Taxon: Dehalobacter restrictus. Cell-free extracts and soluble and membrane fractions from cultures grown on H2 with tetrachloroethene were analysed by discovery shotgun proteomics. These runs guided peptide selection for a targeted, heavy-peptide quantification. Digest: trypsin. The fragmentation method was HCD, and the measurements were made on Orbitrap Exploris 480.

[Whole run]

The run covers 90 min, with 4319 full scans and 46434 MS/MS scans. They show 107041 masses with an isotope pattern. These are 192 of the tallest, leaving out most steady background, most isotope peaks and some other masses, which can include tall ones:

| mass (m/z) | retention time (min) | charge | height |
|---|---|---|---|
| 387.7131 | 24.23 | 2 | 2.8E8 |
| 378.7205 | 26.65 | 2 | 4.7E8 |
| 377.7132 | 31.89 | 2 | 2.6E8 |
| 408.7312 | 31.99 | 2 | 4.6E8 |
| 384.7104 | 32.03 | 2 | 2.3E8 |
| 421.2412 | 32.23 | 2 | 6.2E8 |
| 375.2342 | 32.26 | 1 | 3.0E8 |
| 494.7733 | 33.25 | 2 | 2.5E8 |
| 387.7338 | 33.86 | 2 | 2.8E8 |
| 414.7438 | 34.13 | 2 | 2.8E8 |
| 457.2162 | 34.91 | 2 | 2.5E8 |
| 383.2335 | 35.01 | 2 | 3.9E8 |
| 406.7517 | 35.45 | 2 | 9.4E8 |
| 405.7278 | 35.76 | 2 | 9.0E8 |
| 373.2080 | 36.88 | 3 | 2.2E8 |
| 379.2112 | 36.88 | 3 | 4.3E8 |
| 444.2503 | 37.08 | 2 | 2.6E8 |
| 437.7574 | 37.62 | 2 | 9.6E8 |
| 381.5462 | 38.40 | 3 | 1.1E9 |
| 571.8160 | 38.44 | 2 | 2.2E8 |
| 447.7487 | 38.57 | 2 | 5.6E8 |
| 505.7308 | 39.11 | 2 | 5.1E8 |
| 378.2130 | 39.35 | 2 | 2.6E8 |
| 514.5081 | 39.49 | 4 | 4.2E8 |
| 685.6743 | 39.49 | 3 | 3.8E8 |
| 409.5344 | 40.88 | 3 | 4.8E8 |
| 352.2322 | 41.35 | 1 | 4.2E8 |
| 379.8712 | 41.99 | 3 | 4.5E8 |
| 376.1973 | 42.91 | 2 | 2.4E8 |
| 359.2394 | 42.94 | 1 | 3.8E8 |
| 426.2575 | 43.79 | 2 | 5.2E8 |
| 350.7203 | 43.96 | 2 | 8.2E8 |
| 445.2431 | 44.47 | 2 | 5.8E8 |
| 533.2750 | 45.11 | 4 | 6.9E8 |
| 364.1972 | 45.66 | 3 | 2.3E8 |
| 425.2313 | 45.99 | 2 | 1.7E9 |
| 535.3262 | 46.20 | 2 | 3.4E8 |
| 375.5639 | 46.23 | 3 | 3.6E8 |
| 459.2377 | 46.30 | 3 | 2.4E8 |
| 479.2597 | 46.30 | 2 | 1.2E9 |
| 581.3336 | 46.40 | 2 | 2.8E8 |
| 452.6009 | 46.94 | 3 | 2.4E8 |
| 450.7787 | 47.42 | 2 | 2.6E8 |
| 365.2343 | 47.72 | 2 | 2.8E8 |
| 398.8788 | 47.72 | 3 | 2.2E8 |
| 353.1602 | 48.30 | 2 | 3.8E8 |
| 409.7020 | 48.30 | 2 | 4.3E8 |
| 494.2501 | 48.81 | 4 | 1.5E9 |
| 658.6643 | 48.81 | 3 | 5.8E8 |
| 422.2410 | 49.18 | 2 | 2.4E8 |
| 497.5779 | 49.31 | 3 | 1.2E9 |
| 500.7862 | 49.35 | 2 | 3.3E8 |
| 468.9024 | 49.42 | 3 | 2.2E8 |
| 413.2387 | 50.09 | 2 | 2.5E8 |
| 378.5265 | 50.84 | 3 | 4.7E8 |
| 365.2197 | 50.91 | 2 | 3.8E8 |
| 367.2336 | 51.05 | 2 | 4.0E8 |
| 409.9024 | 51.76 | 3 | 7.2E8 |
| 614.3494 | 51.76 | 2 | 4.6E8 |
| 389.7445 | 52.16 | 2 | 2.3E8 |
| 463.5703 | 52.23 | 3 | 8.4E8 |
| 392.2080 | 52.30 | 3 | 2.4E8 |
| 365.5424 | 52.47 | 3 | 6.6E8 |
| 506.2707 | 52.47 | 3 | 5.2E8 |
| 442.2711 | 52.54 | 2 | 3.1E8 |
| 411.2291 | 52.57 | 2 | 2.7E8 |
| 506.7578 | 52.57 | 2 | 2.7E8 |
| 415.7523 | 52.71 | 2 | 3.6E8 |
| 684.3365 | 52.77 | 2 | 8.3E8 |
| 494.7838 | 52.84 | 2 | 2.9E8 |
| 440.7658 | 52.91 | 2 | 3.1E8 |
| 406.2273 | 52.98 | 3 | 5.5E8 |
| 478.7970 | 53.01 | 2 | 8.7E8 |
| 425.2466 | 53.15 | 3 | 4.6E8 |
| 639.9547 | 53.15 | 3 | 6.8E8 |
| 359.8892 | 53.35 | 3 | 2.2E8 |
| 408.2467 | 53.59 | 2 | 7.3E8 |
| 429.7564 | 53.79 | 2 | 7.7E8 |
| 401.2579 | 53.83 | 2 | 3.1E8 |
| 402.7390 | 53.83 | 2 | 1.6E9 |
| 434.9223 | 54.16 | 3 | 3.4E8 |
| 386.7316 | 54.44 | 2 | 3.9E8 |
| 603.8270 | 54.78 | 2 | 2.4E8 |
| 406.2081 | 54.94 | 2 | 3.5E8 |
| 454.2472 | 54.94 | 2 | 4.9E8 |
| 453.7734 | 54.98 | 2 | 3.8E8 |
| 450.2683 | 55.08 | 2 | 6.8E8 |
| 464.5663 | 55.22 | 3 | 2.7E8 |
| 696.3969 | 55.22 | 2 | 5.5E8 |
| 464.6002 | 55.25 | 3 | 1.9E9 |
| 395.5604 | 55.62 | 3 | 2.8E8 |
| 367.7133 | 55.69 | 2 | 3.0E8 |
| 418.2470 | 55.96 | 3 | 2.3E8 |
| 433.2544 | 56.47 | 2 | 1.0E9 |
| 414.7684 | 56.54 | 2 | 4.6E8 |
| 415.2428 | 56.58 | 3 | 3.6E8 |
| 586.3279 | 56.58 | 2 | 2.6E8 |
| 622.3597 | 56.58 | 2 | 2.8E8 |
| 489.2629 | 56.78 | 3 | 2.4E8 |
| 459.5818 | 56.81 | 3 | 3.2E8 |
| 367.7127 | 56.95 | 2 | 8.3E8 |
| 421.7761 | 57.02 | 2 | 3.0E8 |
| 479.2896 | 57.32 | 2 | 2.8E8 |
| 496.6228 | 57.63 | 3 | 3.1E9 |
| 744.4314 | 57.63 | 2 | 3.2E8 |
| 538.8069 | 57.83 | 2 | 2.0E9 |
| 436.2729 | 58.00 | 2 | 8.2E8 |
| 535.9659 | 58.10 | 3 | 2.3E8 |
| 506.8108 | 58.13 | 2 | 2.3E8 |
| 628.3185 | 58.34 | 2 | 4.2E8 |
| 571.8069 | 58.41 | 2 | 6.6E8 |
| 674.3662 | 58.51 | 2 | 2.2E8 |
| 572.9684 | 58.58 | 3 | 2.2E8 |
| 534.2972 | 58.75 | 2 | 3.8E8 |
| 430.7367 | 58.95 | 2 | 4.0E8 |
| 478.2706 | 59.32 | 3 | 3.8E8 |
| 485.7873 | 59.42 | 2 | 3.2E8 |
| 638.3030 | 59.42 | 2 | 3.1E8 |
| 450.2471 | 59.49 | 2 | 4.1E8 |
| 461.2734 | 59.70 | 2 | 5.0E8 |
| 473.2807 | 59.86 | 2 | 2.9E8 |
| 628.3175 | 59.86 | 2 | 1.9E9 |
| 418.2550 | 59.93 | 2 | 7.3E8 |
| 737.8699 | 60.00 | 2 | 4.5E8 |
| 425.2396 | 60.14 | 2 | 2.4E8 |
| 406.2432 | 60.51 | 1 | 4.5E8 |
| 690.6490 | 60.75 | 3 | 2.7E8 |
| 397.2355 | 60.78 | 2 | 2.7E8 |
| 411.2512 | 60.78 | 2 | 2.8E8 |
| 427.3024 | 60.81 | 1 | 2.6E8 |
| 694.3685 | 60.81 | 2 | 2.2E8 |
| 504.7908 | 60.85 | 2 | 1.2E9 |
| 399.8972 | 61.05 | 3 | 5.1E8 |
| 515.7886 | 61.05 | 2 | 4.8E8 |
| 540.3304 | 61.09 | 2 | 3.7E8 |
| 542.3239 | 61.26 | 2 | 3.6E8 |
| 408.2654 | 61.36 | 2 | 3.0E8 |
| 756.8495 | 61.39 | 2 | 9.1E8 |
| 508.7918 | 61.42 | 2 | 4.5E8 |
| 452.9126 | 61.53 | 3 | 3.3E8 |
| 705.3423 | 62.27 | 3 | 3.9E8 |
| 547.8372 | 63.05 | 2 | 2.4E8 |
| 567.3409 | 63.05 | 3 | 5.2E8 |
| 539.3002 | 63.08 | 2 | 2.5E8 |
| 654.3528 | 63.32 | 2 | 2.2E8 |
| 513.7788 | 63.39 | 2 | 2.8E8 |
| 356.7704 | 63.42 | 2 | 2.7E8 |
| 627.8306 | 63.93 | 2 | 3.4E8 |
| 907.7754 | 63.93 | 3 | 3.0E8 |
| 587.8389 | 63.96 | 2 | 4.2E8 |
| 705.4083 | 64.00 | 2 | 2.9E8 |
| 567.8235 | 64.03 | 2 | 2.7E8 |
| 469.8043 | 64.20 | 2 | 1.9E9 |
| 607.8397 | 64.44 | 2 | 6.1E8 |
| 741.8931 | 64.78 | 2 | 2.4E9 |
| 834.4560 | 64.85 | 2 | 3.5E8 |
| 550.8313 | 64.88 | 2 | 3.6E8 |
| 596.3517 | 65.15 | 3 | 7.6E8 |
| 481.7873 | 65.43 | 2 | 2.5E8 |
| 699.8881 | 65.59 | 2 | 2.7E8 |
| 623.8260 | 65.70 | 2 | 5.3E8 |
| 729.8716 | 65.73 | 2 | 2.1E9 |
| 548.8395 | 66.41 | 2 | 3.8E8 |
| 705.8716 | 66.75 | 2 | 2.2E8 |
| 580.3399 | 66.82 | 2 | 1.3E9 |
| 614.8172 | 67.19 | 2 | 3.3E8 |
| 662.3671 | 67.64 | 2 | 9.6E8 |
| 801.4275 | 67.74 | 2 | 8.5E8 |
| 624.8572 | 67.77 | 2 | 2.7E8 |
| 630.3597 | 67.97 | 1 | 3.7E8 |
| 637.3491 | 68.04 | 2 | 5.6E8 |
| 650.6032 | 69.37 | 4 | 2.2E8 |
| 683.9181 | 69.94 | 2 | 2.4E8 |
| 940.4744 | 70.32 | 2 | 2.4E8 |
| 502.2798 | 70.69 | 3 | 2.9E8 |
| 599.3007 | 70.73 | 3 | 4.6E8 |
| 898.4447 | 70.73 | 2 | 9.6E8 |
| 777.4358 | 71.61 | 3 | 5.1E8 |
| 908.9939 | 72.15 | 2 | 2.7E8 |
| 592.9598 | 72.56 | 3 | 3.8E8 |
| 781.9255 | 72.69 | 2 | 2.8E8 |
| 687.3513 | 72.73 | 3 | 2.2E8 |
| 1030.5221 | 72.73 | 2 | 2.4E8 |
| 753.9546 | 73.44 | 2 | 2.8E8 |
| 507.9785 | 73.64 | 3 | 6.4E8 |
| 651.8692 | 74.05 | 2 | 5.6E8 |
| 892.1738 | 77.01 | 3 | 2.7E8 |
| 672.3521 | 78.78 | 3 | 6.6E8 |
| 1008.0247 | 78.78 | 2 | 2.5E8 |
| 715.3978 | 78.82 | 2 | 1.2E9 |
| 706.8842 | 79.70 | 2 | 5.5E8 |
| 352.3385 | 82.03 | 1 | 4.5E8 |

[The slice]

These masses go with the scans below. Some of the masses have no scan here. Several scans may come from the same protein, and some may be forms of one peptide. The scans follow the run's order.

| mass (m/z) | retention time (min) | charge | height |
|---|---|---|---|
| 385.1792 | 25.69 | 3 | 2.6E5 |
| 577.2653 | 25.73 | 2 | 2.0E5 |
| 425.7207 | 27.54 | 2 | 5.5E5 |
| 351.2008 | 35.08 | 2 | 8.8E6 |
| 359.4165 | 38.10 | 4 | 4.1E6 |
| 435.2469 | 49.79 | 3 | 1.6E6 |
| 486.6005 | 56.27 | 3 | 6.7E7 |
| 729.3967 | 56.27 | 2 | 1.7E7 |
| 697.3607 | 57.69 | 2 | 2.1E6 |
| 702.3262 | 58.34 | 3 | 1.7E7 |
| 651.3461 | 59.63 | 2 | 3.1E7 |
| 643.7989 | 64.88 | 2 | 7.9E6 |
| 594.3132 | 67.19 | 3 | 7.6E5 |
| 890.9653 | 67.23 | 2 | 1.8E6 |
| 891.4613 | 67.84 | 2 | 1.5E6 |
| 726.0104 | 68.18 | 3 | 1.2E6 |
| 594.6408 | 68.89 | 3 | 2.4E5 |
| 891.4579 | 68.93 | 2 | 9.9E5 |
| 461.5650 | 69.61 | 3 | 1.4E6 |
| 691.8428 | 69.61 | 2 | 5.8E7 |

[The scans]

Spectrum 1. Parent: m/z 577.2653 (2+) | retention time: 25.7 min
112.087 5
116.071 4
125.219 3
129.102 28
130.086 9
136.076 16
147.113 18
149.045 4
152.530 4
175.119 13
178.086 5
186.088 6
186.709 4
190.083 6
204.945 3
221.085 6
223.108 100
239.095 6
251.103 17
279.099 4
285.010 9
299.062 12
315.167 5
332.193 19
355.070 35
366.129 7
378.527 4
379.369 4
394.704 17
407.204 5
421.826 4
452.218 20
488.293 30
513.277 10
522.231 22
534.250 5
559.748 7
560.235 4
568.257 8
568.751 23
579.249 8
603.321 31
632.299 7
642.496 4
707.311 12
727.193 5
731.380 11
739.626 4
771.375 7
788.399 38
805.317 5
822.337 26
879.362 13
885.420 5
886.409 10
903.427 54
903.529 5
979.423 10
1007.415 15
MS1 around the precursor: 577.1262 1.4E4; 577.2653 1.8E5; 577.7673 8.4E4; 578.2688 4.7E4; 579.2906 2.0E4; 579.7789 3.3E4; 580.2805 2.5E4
Candidates, best first: {"SYDGQDGQKR": "95%"}
From: Single-stranded DNA-binding protein (ssb, A0A857DN77)
Peak assignments: 223.108 is a2; 903.427 is y8; 788.399 is y7; 603.321 is y5; 488.293 is y4; 568.751 is precursor-NH3 2+; 452.218 is y8 2+; 394.704 is y7 2+; 251.103 is b2; 136.076 is Y immonium; 175.119 is y1; 731.380 is y6; 886.409 is y8-NH3; 568.257 is precursor-H2O 2+; 771.375 is y7-NH3; 366.129 is b3; 186.088 is int. GQ; 885.420 is y8-H2O; 112.087 is R-NH3 immonium; 279.099 is int. YD

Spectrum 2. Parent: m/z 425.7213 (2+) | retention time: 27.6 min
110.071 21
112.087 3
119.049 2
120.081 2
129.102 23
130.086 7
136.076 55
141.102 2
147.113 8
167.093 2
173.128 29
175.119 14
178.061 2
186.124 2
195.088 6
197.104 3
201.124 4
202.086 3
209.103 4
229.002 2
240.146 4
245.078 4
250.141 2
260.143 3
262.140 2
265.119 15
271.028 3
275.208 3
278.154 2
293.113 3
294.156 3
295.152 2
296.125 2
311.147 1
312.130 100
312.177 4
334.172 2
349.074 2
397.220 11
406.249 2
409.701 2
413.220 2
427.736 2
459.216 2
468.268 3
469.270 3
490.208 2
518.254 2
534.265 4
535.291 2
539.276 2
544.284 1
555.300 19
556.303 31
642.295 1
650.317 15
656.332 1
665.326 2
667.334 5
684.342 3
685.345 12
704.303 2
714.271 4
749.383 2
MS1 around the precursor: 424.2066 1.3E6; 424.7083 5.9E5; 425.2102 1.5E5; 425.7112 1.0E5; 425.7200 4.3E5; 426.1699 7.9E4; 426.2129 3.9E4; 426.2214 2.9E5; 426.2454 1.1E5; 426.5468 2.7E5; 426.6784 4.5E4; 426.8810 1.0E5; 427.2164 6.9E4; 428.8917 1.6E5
Candidates, best first: no confident match

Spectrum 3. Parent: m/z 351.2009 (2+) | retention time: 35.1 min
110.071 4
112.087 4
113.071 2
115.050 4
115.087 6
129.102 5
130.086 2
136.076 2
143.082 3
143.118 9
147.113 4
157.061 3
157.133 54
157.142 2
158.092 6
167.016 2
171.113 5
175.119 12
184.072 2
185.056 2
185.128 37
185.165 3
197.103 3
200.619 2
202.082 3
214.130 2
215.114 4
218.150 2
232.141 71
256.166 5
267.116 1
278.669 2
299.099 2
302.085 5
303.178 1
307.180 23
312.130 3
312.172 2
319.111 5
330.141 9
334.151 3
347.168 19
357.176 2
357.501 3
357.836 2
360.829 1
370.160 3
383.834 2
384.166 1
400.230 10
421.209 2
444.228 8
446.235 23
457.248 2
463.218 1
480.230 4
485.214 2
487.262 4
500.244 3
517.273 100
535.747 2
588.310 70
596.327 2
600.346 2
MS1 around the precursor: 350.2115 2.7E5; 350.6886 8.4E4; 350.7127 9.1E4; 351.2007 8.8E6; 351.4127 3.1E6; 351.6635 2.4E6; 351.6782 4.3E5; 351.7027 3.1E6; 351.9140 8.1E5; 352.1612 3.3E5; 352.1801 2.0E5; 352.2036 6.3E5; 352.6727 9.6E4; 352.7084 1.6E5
Candidates, best first: {"LAAVDGR": "99%"}
From: Single-stranded DNA-binding protein (ssb, A0A857DN77)
Peak assignments: 517.273 is y5; 232.141 is y2; 588.310 is y6; 157.133 is a2; 185.128 is b2; 446.235 is y4; 347.168 is y3; 175.119 is y1; 143.118 is int. AV-CO; 330.141 is y3-NH3; 158.092 is y1-NH3; 115.087 is int. AA-CO; 256.166 is b3; 171.113 is int. AV; 112.087 is R-NH3 immonium; 215.114 is y2-NH3; 500.244 is y5-NH3; 143.082 is int. AA; 214.130 is y2-H2O; 357.176 is int. AAVD

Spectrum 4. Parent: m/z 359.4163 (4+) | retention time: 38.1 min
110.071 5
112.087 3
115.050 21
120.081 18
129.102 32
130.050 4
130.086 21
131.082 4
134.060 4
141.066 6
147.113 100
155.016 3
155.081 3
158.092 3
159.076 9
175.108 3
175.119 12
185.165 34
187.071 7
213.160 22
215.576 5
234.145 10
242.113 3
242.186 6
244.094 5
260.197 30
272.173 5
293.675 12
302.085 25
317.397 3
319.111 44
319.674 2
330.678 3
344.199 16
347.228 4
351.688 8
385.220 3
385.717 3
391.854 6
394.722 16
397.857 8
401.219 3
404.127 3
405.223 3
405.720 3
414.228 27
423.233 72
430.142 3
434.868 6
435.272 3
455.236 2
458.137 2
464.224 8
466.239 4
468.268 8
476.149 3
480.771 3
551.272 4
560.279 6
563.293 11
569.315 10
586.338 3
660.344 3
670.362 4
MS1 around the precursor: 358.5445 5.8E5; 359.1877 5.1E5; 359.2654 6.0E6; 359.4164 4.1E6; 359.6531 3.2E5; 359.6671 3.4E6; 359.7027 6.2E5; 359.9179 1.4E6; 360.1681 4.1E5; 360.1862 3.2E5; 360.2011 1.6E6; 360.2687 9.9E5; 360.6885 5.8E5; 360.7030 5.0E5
Candidates, best first: no peptide assigned

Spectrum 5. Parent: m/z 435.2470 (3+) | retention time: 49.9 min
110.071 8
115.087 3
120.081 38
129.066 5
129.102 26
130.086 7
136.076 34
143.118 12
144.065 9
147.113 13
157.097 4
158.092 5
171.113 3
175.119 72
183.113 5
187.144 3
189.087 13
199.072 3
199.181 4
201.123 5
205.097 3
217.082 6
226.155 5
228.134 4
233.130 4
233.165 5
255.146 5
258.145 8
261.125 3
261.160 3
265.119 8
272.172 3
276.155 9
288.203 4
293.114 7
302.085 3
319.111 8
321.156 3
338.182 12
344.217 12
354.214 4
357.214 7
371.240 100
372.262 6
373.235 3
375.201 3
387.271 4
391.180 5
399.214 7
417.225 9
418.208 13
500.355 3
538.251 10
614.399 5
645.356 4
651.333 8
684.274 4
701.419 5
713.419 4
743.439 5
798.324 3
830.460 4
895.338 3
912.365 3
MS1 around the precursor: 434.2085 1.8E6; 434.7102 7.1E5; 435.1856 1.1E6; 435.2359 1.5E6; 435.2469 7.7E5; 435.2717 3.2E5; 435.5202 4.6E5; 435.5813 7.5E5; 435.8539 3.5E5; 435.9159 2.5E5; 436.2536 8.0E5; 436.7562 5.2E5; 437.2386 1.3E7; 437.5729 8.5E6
Candidates, best first: none found

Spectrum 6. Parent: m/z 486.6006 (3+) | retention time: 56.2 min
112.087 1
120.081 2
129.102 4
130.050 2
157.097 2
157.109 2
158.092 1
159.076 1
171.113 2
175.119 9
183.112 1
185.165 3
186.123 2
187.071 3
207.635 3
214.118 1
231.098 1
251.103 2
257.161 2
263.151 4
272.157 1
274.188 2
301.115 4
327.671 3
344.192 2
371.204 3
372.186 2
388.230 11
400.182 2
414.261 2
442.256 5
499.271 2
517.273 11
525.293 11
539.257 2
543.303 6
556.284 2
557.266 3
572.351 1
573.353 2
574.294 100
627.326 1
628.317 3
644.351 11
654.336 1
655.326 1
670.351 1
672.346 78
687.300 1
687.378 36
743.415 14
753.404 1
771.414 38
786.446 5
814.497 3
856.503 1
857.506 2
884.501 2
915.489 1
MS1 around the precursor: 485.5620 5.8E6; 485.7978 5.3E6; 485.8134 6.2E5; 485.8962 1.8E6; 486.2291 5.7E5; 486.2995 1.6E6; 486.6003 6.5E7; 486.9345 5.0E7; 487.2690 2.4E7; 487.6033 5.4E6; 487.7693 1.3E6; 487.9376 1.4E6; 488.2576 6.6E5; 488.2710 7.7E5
Candidates, best first: {"RWVTEVLGENVR": "99%"}
From: Single-stranded DNA-binding protein (ssb, A0A857DN77)
Peak assignments: 574.294 is y5; 672.346 is b5; 771.414 is b6; 687.378 is y6; 743.415 is a6; 644.351 is a5; 517.273 is y4; 525.293 is b4-H2O; 388.230 is y3; 175.119 is y1; 543.303 is b4; 786.446 is y7; 442.256 is b3; 263.151 is b4-H2O 2+; 301.115 is int. GEN; 371.204 is y3-NH3; 327.671 is b5-H2O 2+; 557.266 is y5-NH3; 187.071 is int. GE; 257.161 is y2-NH3; 414.261 is a3; 556.284 is y5-H2O; 274.188 is y2; 344.192 is y6 2+; 400.182 is int. GENV; 157.109 is y1-H2O; 186.123 is int. NV-CO; 884.501 is b7; 171.113 is int. LG; 272.157 is b4 2+; 158.092 is y1-NH3; 856.503 is a7; 654.336 is b5-H2O; 670.351 is y6-NH3; 159.076 is int. GE-CO; 214.118 is int. NV; 655.326 is b5-NH3; 112.087 is R-NH3 immonium; 231.098 is int. TE; 753.404 is b6-H2O; 915.489 is y8

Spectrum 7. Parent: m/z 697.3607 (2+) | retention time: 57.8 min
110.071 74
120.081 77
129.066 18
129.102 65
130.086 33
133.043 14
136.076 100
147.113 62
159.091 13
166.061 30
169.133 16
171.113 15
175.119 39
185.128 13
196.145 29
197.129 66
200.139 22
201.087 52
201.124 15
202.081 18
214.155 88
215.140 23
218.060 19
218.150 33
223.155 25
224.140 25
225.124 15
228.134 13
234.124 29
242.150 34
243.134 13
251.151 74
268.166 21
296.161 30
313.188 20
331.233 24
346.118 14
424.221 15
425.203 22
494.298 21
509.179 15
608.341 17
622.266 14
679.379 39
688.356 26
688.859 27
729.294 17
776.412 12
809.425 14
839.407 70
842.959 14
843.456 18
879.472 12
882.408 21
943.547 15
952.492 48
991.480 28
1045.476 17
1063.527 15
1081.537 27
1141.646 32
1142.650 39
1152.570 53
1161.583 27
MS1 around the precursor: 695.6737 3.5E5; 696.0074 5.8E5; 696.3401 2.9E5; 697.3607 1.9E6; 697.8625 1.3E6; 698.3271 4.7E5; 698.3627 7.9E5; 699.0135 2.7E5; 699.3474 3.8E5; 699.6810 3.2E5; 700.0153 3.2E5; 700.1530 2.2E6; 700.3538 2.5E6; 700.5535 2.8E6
Candidates, best first: {"QLAELC[Carbamidomethyl]ANYLAK": "99%"}
From: Single-stranded DNA-binding protein (ssb, A0A857DN77)
Peak assignments: 136.076 is Y immonium; 214.155 is a2; 839.407 is y7; 129.102 is y1-H2O; 147.113 is y1; 1152.570 is y10; 201.087 is int. AE; 952.492 is y8; 679.379 is y6; 242.150 is b2; 218.150 is y2; 130.086 is y1-NH3; 296.161 is b3-NH3; 688.859 is precursor-H2O 2+ isotope; 1081.537 is y9; 688.356 is precursor-H2O 2+; 224.140 is b2-H2O; 331.233 is y3; 215.140 is int. EL-CO; 425.203 is b4-NH3; 200.139 is y2-H2O; 882.408 is b8-H2O; 494.298 is y4; 313.188 is b3; 608.341 is y5; 1045.476 is b9-H2O; 225.124 is b2-NH3; 201.124 is y2-NH3; 509.179 is int. C[Carbamidomethyl]ANY; 1063.527 is y9-H2O; 424.221 is b4-H2O; 346.118 is int. C[Carbamidomethyl]AN; 133.043 is C(cam) immonium; 243.134 is int. EL; 185.128 is int. LA

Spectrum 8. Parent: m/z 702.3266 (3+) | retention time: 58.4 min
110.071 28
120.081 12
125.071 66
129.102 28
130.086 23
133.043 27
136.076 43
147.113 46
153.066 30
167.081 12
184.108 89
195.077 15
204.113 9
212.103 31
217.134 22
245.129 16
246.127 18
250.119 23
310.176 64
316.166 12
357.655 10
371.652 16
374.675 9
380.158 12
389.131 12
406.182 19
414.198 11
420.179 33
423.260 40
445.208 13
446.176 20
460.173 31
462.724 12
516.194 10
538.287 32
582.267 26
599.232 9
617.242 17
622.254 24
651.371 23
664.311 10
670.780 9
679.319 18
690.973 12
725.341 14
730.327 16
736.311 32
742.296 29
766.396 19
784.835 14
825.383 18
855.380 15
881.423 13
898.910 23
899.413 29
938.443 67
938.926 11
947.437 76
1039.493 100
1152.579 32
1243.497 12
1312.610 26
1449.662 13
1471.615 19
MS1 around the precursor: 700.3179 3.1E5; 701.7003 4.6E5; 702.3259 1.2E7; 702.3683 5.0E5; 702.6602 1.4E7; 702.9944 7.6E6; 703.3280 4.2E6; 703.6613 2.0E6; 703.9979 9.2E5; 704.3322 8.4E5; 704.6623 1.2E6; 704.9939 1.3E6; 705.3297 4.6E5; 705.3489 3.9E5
Candidates, best first: none found

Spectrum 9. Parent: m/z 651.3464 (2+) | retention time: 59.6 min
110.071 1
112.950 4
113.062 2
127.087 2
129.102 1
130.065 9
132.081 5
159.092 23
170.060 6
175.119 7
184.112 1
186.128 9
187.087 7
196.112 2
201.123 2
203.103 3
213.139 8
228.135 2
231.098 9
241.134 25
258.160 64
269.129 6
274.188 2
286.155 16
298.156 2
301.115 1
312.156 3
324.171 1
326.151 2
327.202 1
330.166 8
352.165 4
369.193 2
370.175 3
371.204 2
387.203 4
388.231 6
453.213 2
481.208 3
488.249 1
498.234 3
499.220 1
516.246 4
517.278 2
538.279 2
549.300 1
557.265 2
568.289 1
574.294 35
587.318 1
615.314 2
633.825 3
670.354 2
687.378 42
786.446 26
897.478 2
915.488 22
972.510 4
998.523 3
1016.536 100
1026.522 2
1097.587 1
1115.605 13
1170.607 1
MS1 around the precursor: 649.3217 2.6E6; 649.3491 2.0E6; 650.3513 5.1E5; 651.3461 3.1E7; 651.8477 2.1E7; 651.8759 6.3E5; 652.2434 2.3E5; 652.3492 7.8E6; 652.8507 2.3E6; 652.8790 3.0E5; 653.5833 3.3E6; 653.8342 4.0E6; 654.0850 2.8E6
Compared with scan 6, the neutral mass is about 156.10 Da lighter. The peaks in common include scan 6's y1, y2, y3, y4, y5, y6, y7 and y8. Moved by the same mass: scan 6's b3 to 286.155 (b2 here), b4 to 387.203 (b3 here), b5 to 516.246 (b4 here), b6 to 615.314 (b5 here).
Candidates, best first: {"WVTEVLGENVR": "99%"}
From: Single-stranded DNA-binding protein (ssb, A0A857DN77)
Peak assignments: 1016.536 is y9; 258.160 is a2; 687.378 is y6; 574.294 is y5; 786.446 is y7; 159.092 is W immonium; 915.488 is y8; 286.155 is b2; 1115.605 is y10; 231.098 is int. TE; 330.166 is int. VTE; 175.119 is y1; 388.231 is y3; 387.203 is b3; 516.246 is b4; 998.523 is y9-H2O; 498.234 is b4-H2O; 312.156 is int. VTE-H2O; 203.103 is int. TE-CO; 897.478 is y8-H2O; 517.278 is y4; 201.123 is int. VT; 670.354 is y6-NH3; 371.204 is y3-NH3; 274.188 is y2; 369.193 is b3-H2O; 615.314 is b5; 557.265 is y5-NH3; 1097.587 is y10-H2O; 587.318 is a5; 301.115 is int. GEN; 488.249 is a4; 549.300 is y10-H2O 2+

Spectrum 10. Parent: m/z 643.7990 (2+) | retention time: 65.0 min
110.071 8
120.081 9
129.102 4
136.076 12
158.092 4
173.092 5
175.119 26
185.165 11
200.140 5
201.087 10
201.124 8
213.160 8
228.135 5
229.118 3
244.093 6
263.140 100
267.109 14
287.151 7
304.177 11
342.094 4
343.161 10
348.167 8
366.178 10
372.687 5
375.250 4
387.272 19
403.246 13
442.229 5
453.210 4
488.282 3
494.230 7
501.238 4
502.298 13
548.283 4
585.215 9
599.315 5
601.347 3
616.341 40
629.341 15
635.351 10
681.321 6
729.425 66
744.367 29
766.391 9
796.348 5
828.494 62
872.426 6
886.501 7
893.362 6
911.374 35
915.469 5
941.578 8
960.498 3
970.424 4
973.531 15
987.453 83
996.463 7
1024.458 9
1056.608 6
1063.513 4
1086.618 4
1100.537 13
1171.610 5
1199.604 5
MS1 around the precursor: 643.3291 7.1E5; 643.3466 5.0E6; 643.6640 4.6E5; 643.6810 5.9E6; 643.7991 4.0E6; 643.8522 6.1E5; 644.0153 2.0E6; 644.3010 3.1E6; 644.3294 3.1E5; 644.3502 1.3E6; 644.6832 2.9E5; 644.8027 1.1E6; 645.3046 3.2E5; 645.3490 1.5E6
Candidates, best first: {"HEVSLDDDIPF": "99%"}
From: Single-stranded DNA-binding protein (ssb, A0A857DN77)
Peak assignments: 263.140 is y2; 911.374 is b8; 267.109 is b2; 366.178 is b3; 120.081 is F immonium; 1024.458 is b9; 110.071 is H immonium; 348.167 is b3-H2O; 996.463 is a9; 681.321 is b6; 893.362 is b8-H2O; 796.348 is b7; 453.210 is b4; 548.283 is b5-H2O

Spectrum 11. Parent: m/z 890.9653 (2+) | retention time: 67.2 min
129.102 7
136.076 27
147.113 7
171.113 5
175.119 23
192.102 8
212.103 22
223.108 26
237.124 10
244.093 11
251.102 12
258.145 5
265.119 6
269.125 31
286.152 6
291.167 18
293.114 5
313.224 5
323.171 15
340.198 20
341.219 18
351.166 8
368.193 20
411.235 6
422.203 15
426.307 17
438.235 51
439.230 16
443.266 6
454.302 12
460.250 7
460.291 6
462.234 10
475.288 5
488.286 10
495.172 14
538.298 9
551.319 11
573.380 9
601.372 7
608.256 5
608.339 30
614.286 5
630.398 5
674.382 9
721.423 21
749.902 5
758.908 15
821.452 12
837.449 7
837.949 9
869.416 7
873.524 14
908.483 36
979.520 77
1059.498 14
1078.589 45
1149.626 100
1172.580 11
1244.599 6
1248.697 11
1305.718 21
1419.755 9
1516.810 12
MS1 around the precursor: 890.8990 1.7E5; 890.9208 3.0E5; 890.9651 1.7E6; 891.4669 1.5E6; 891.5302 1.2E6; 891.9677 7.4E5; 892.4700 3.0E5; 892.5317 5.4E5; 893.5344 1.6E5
Candidates, best first: {"YTPNGVAVASFTLAVDR": "99%"}
From: Single-stranded DNA-binding protein (ssb, A0A857DN77)
Peak assignments: 1149.626 is y11; 979.520 is y9; 1078.589 is y10; 908.483 is y8; 269.125 is int. PNG; 136.076 is Y immonium; 175.119 is y1; 212.103 is int. PN; 1305.718 is y13; 368.193 is int. PNGV; 341.219 is int. VAVA; 439.230 is int. PNGVA; 758.908 is y15 2+; 821.452 is y7; 1516.810 is y15; 1248.697 is y12; 237.124 is a2; 674.382 is y6; 1419.755 is y14; 538.298 is int. PNGVAV; 460.250 is y4; 265.119 is b2; 171.113 is int. VA; 258.145 is int. VAS; 749.902 is y15-H2O 2+

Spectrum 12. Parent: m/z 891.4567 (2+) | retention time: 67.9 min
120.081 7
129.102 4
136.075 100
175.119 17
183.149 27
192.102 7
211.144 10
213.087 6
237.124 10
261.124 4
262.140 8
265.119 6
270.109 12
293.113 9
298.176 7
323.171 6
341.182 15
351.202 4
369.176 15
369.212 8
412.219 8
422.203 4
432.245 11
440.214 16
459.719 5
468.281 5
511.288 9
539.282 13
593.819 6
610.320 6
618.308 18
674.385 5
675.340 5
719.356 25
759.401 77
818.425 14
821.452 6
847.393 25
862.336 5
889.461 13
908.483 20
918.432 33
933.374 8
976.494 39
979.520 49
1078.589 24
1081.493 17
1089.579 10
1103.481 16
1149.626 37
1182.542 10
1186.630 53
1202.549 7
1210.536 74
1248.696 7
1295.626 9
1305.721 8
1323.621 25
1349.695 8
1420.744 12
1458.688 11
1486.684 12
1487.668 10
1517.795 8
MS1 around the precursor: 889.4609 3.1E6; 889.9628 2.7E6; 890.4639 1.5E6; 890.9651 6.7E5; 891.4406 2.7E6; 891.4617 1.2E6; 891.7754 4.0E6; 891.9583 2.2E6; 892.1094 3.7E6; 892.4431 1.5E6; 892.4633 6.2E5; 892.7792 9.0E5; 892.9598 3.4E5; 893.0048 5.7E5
Relative to scan 11, this peptide measures about 0.98 Da heavier. Recurring here: scan 11's y6, y7, y8, y9, y10, y11, y12 and y13. Moved by the same mass, divided by the ion's charge: scan 11's y14 to 1420.744, y15 to 1517.795, y15 2+ to 759.401.
Candidates, best first: {"YTPN[Deamidated]GVAVASFTLAVDR": "90%"}
From: Single-stranded DNA-binding protein (ssb, A0A857DN77)
Peak assignments: 136.075 is Y immonium; 759.401 is y15 2+; 979.520 is y9; 1149.626 is y11; 1078.589 is y10; 908.483 is y8; 175.119 is y1; 440.214 is int. PN[Deamidated]GVA; 369.176 is int. PN[Deamidated]GV; 539.282 is int. PN[Deamidated]GVAV; 1420.744 is y14; 270.109 is int. PN[Deamidated]G; 237.124 is a2; 1517.795 is y15; 1305.721 is y13; 120.081 is F immonium; 1248.696 is y12; 821.452 is y7; 265.119 is b2; 674.385 is y6

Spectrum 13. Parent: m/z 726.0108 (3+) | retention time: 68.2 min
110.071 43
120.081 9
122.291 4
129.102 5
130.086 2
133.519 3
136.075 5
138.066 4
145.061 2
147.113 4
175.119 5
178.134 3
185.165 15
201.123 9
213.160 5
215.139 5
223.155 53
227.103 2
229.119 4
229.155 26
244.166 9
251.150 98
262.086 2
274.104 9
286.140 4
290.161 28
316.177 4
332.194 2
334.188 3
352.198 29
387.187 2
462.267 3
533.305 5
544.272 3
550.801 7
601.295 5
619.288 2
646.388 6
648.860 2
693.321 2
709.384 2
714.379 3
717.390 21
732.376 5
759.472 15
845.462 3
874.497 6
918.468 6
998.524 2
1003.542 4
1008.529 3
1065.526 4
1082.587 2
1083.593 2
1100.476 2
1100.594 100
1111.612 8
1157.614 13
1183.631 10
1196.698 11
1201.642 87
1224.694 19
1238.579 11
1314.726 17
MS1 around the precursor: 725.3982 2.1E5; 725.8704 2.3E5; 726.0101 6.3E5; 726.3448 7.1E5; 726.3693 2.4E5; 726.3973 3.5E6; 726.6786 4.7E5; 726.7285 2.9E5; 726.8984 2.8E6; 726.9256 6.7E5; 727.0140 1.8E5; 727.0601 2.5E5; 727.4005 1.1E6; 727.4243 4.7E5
Candidates, best first: no confident match
A peptide near this m/z would explain some peaks: HLTPEDIIASISR [z=2] - 175.119 is y1; 251.150 is b2; 352.198 is b3; 462.267 is y4; 533.305 is y5; 646.388 is y6; 693.321 is b6; 759.472 is y7; 874.497 is y8; 1003.542 is y9; 1100.594 is y10; 1201.642 is y11; 1314.726 is y12

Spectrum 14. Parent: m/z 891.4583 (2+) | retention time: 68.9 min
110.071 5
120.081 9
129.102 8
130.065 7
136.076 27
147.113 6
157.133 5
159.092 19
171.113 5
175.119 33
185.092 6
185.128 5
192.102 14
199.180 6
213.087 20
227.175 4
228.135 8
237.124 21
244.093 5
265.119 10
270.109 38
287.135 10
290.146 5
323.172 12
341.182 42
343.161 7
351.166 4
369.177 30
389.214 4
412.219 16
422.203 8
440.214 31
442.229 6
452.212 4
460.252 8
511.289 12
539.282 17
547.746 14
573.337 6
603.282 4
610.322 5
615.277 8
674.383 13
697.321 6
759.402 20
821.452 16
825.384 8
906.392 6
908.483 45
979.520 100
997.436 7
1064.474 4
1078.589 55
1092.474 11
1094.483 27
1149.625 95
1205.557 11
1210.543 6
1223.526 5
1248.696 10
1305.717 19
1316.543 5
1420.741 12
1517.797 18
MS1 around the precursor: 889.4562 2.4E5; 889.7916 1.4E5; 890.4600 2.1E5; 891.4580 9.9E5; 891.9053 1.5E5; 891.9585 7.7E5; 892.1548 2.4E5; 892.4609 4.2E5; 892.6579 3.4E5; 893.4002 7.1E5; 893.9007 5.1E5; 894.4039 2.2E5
The same precursor as scan 12. Recurring here: that scan's y9, y10, y11, y12, y13, y14, y15 and y15 2+.
Candidates, best first: {"YTPN[Deamidated]GVAVASFTLAVDR": "99%"}
From: Single-stranded DNA-binding protein (ssb, A0A857DN77)
Peak assignments: 979.520 is y9; 1149.625 is y11; 1078.589 is y10; 908.483 is y8; 270.109 is int. PN[Deamidated]G; 175.119 is y1; 440.214 is int. PN[Deamidated]GVA; 369.177 is int. PN[Deamidated]GV; 136.076 is Y immonium; 237.124 is a2; 213.087 is int. PN[Deamidated]; 759.402 is y15 2+; 1305.717 is y13; 1517.797 is y15; 539.282 is int. PN[Deamidated]GVAV; 821.452 is y7; 674.383 is y6; 1420.741 is y14; 1248.696 is y12; 265.119 is b2; 120.081 is F immonium; 460.252 is y4; 228.135 is int. GVA; 615.277 is b6-H2O; 343.161 is int. N[Deamidated]GVA; 185.092 is int. PN[Deamidated]-CO; 573.337 is y5; 157.133 is int. LA-CO; 171.113 is int. VA; 290.146 is y2; 185.128 is int. LA; 389.214 is y3

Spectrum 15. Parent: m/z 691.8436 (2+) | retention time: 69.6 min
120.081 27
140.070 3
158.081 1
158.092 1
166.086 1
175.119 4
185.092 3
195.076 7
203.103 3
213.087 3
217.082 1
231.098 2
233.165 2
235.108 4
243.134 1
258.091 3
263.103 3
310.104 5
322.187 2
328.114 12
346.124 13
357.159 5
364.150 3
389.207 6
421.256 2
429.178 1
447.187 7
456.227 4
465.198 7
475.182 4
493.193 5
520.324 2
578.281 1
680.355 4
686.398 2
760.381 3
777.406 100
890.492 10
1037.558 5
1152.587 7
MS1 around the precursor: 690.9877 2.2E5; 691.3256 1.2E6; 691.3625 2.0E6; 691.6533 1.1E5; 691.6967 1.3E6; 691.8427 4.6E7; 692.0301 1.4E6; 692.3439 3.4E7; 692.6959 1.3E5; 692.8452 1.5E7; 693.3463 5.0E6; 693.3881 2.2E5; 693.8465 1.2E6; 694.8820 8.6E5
Candidates, best first: {"ETDFIPC[Carbamidomethyl]VVFR": "99%"}
From: Single-stranded DNA-binding protein (ssb, A0A857DN77)
Peak assignments: 777.406 is y6; 120.081 is F immonium; 346.124 is b3; 328.114 is b3-H2O; 890.492 is y7; 465.198 is a4; 1152.587 is y9; 389.207 is y6 2+; 1037.558 is y8; 357.159 is int. PC[Carbamidomethyl]V; 493.193 is b4; 175.119 is y1; 235.108 is int. DF-CO; 475.182 is b4-H2O; 680.355 is y5; 456.227 is int. PC[Carbamidomethyl]VV; 213.087 is b2-H2O; 258.091 is int. PC[Carbamidomethyl]; 760.381 is y6-NH3; 364.150 is int. TDF; 203.103 is a2; 263.103 is int. DF; 231.098 is b2; 520.324 is y4; 421.256 is y3; 322.187 is y2; 158.092 is y1-NH3; 217.082 is int. TD

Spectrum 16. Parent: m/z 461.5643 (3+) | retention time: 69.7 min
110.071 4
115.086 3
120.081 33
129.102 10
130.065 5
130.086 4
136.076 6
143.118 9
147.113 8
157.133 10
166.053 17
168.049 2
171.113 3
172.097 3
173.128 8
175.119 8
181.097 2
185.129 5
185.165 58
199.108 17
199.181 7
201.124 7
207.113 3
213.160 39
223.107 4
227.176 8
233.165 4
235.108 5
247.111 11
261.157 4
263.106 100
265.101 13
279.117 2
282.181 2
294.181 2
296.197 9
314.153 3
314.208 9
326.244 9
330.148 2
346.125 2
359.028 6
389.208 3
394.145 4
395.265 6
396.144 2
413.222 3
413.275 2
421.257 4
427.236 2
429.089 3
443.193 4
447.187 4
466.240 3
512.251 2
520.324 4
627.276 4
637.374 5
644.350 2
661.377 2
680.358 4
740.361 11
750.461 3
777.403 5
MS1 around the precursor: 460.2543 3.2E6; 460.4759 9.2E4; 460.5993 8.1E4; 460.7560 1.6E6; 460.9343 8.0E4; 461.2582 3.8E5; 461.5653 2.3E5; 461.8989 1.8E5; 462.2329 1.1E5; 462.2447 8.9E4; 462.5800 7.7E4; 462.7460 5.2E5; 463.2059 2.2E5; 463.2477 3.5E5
Same neutral mass as scan 15, at another charge and at about the same time. The peaks in common include that scan's b3, y1, y3, y4, y5, y6 and y6 2+.
Candidates, best first: {"ETDFIPC[Carbamidomethyl]VVFR": "90%"}
From: Single-stranded DNA-binding protein (ssb, A0A857DN77)
Peak assignments: 120.081 is F immonium; 175.119 is y1; 777.403 is y6; 680.358 is y5; 520.324 is y4; 421.257 is y3; 389.208 is y6 2+; 346.125 is b3

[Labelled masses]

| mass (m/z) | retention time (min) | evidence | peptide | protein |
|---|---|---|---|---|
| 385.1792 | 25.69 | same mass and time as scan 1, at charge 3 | SYDGQDGQKR | ssb |
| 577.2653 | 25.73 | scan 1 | SYDGQDGQKR | ssb |
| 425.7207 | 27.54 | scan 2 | unassigned | - |
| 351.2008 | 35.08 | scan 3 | LAAVDGR | ssb |
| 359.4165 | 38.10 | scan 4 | unassigned | - |
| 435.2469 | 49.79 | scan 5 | unassigned | - |
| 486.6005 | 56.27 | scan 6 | RWVTEVLGENVR | ssb |
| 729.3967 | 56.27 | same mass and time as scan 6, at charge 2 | RWVTEVLGENVR | ssb |
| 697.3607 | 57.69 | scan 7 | QLAELC[Carbamidomethyl]ANYLAK | ssb |
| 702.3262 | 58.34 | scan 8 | unassigned | - |
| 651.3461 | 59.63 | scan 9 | WVTEVLGENVR | ssb |
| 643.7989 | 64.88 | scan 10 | HEVSLDDDIPF | ssb |
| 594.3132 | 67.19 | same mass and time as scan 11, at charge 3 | YTPNGVAVASFTLAVDR | ssb |
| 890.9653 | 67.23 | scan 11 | YTPNGVAVASFTLAVDR | ssb |
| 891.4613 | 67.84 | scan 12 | YTPN[Deamidated]GVAVASFTLAVDR | ssb |
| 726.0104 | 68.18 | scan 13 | unassigned | - |
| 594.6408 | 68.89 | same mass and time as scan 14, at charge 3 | YTPN[Deamidated]GVAVASFTLAVDR | ssb |
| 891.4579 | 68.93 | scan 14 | YTPN[Deamidated]GVAVASFTLAVDR | ssb |
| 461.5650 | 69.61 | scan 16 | ETDFIPC[Carbamidomethyl]VVFR | ssb |
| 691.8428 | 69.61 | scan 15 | ETDFIPC[Carbamidomethyl]VVFR | ssb |

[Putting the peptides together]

- Scans 1, 3, 6, 7, 9, 10, 11, 12, 14, 15 and 16: 8 peptides of Single-stranded DNA-binding protein (ssb, A0A857DN77). These scans cover residues 19-35, 45-67, 70-76, 81-101 and 124-134 of its 134 residues.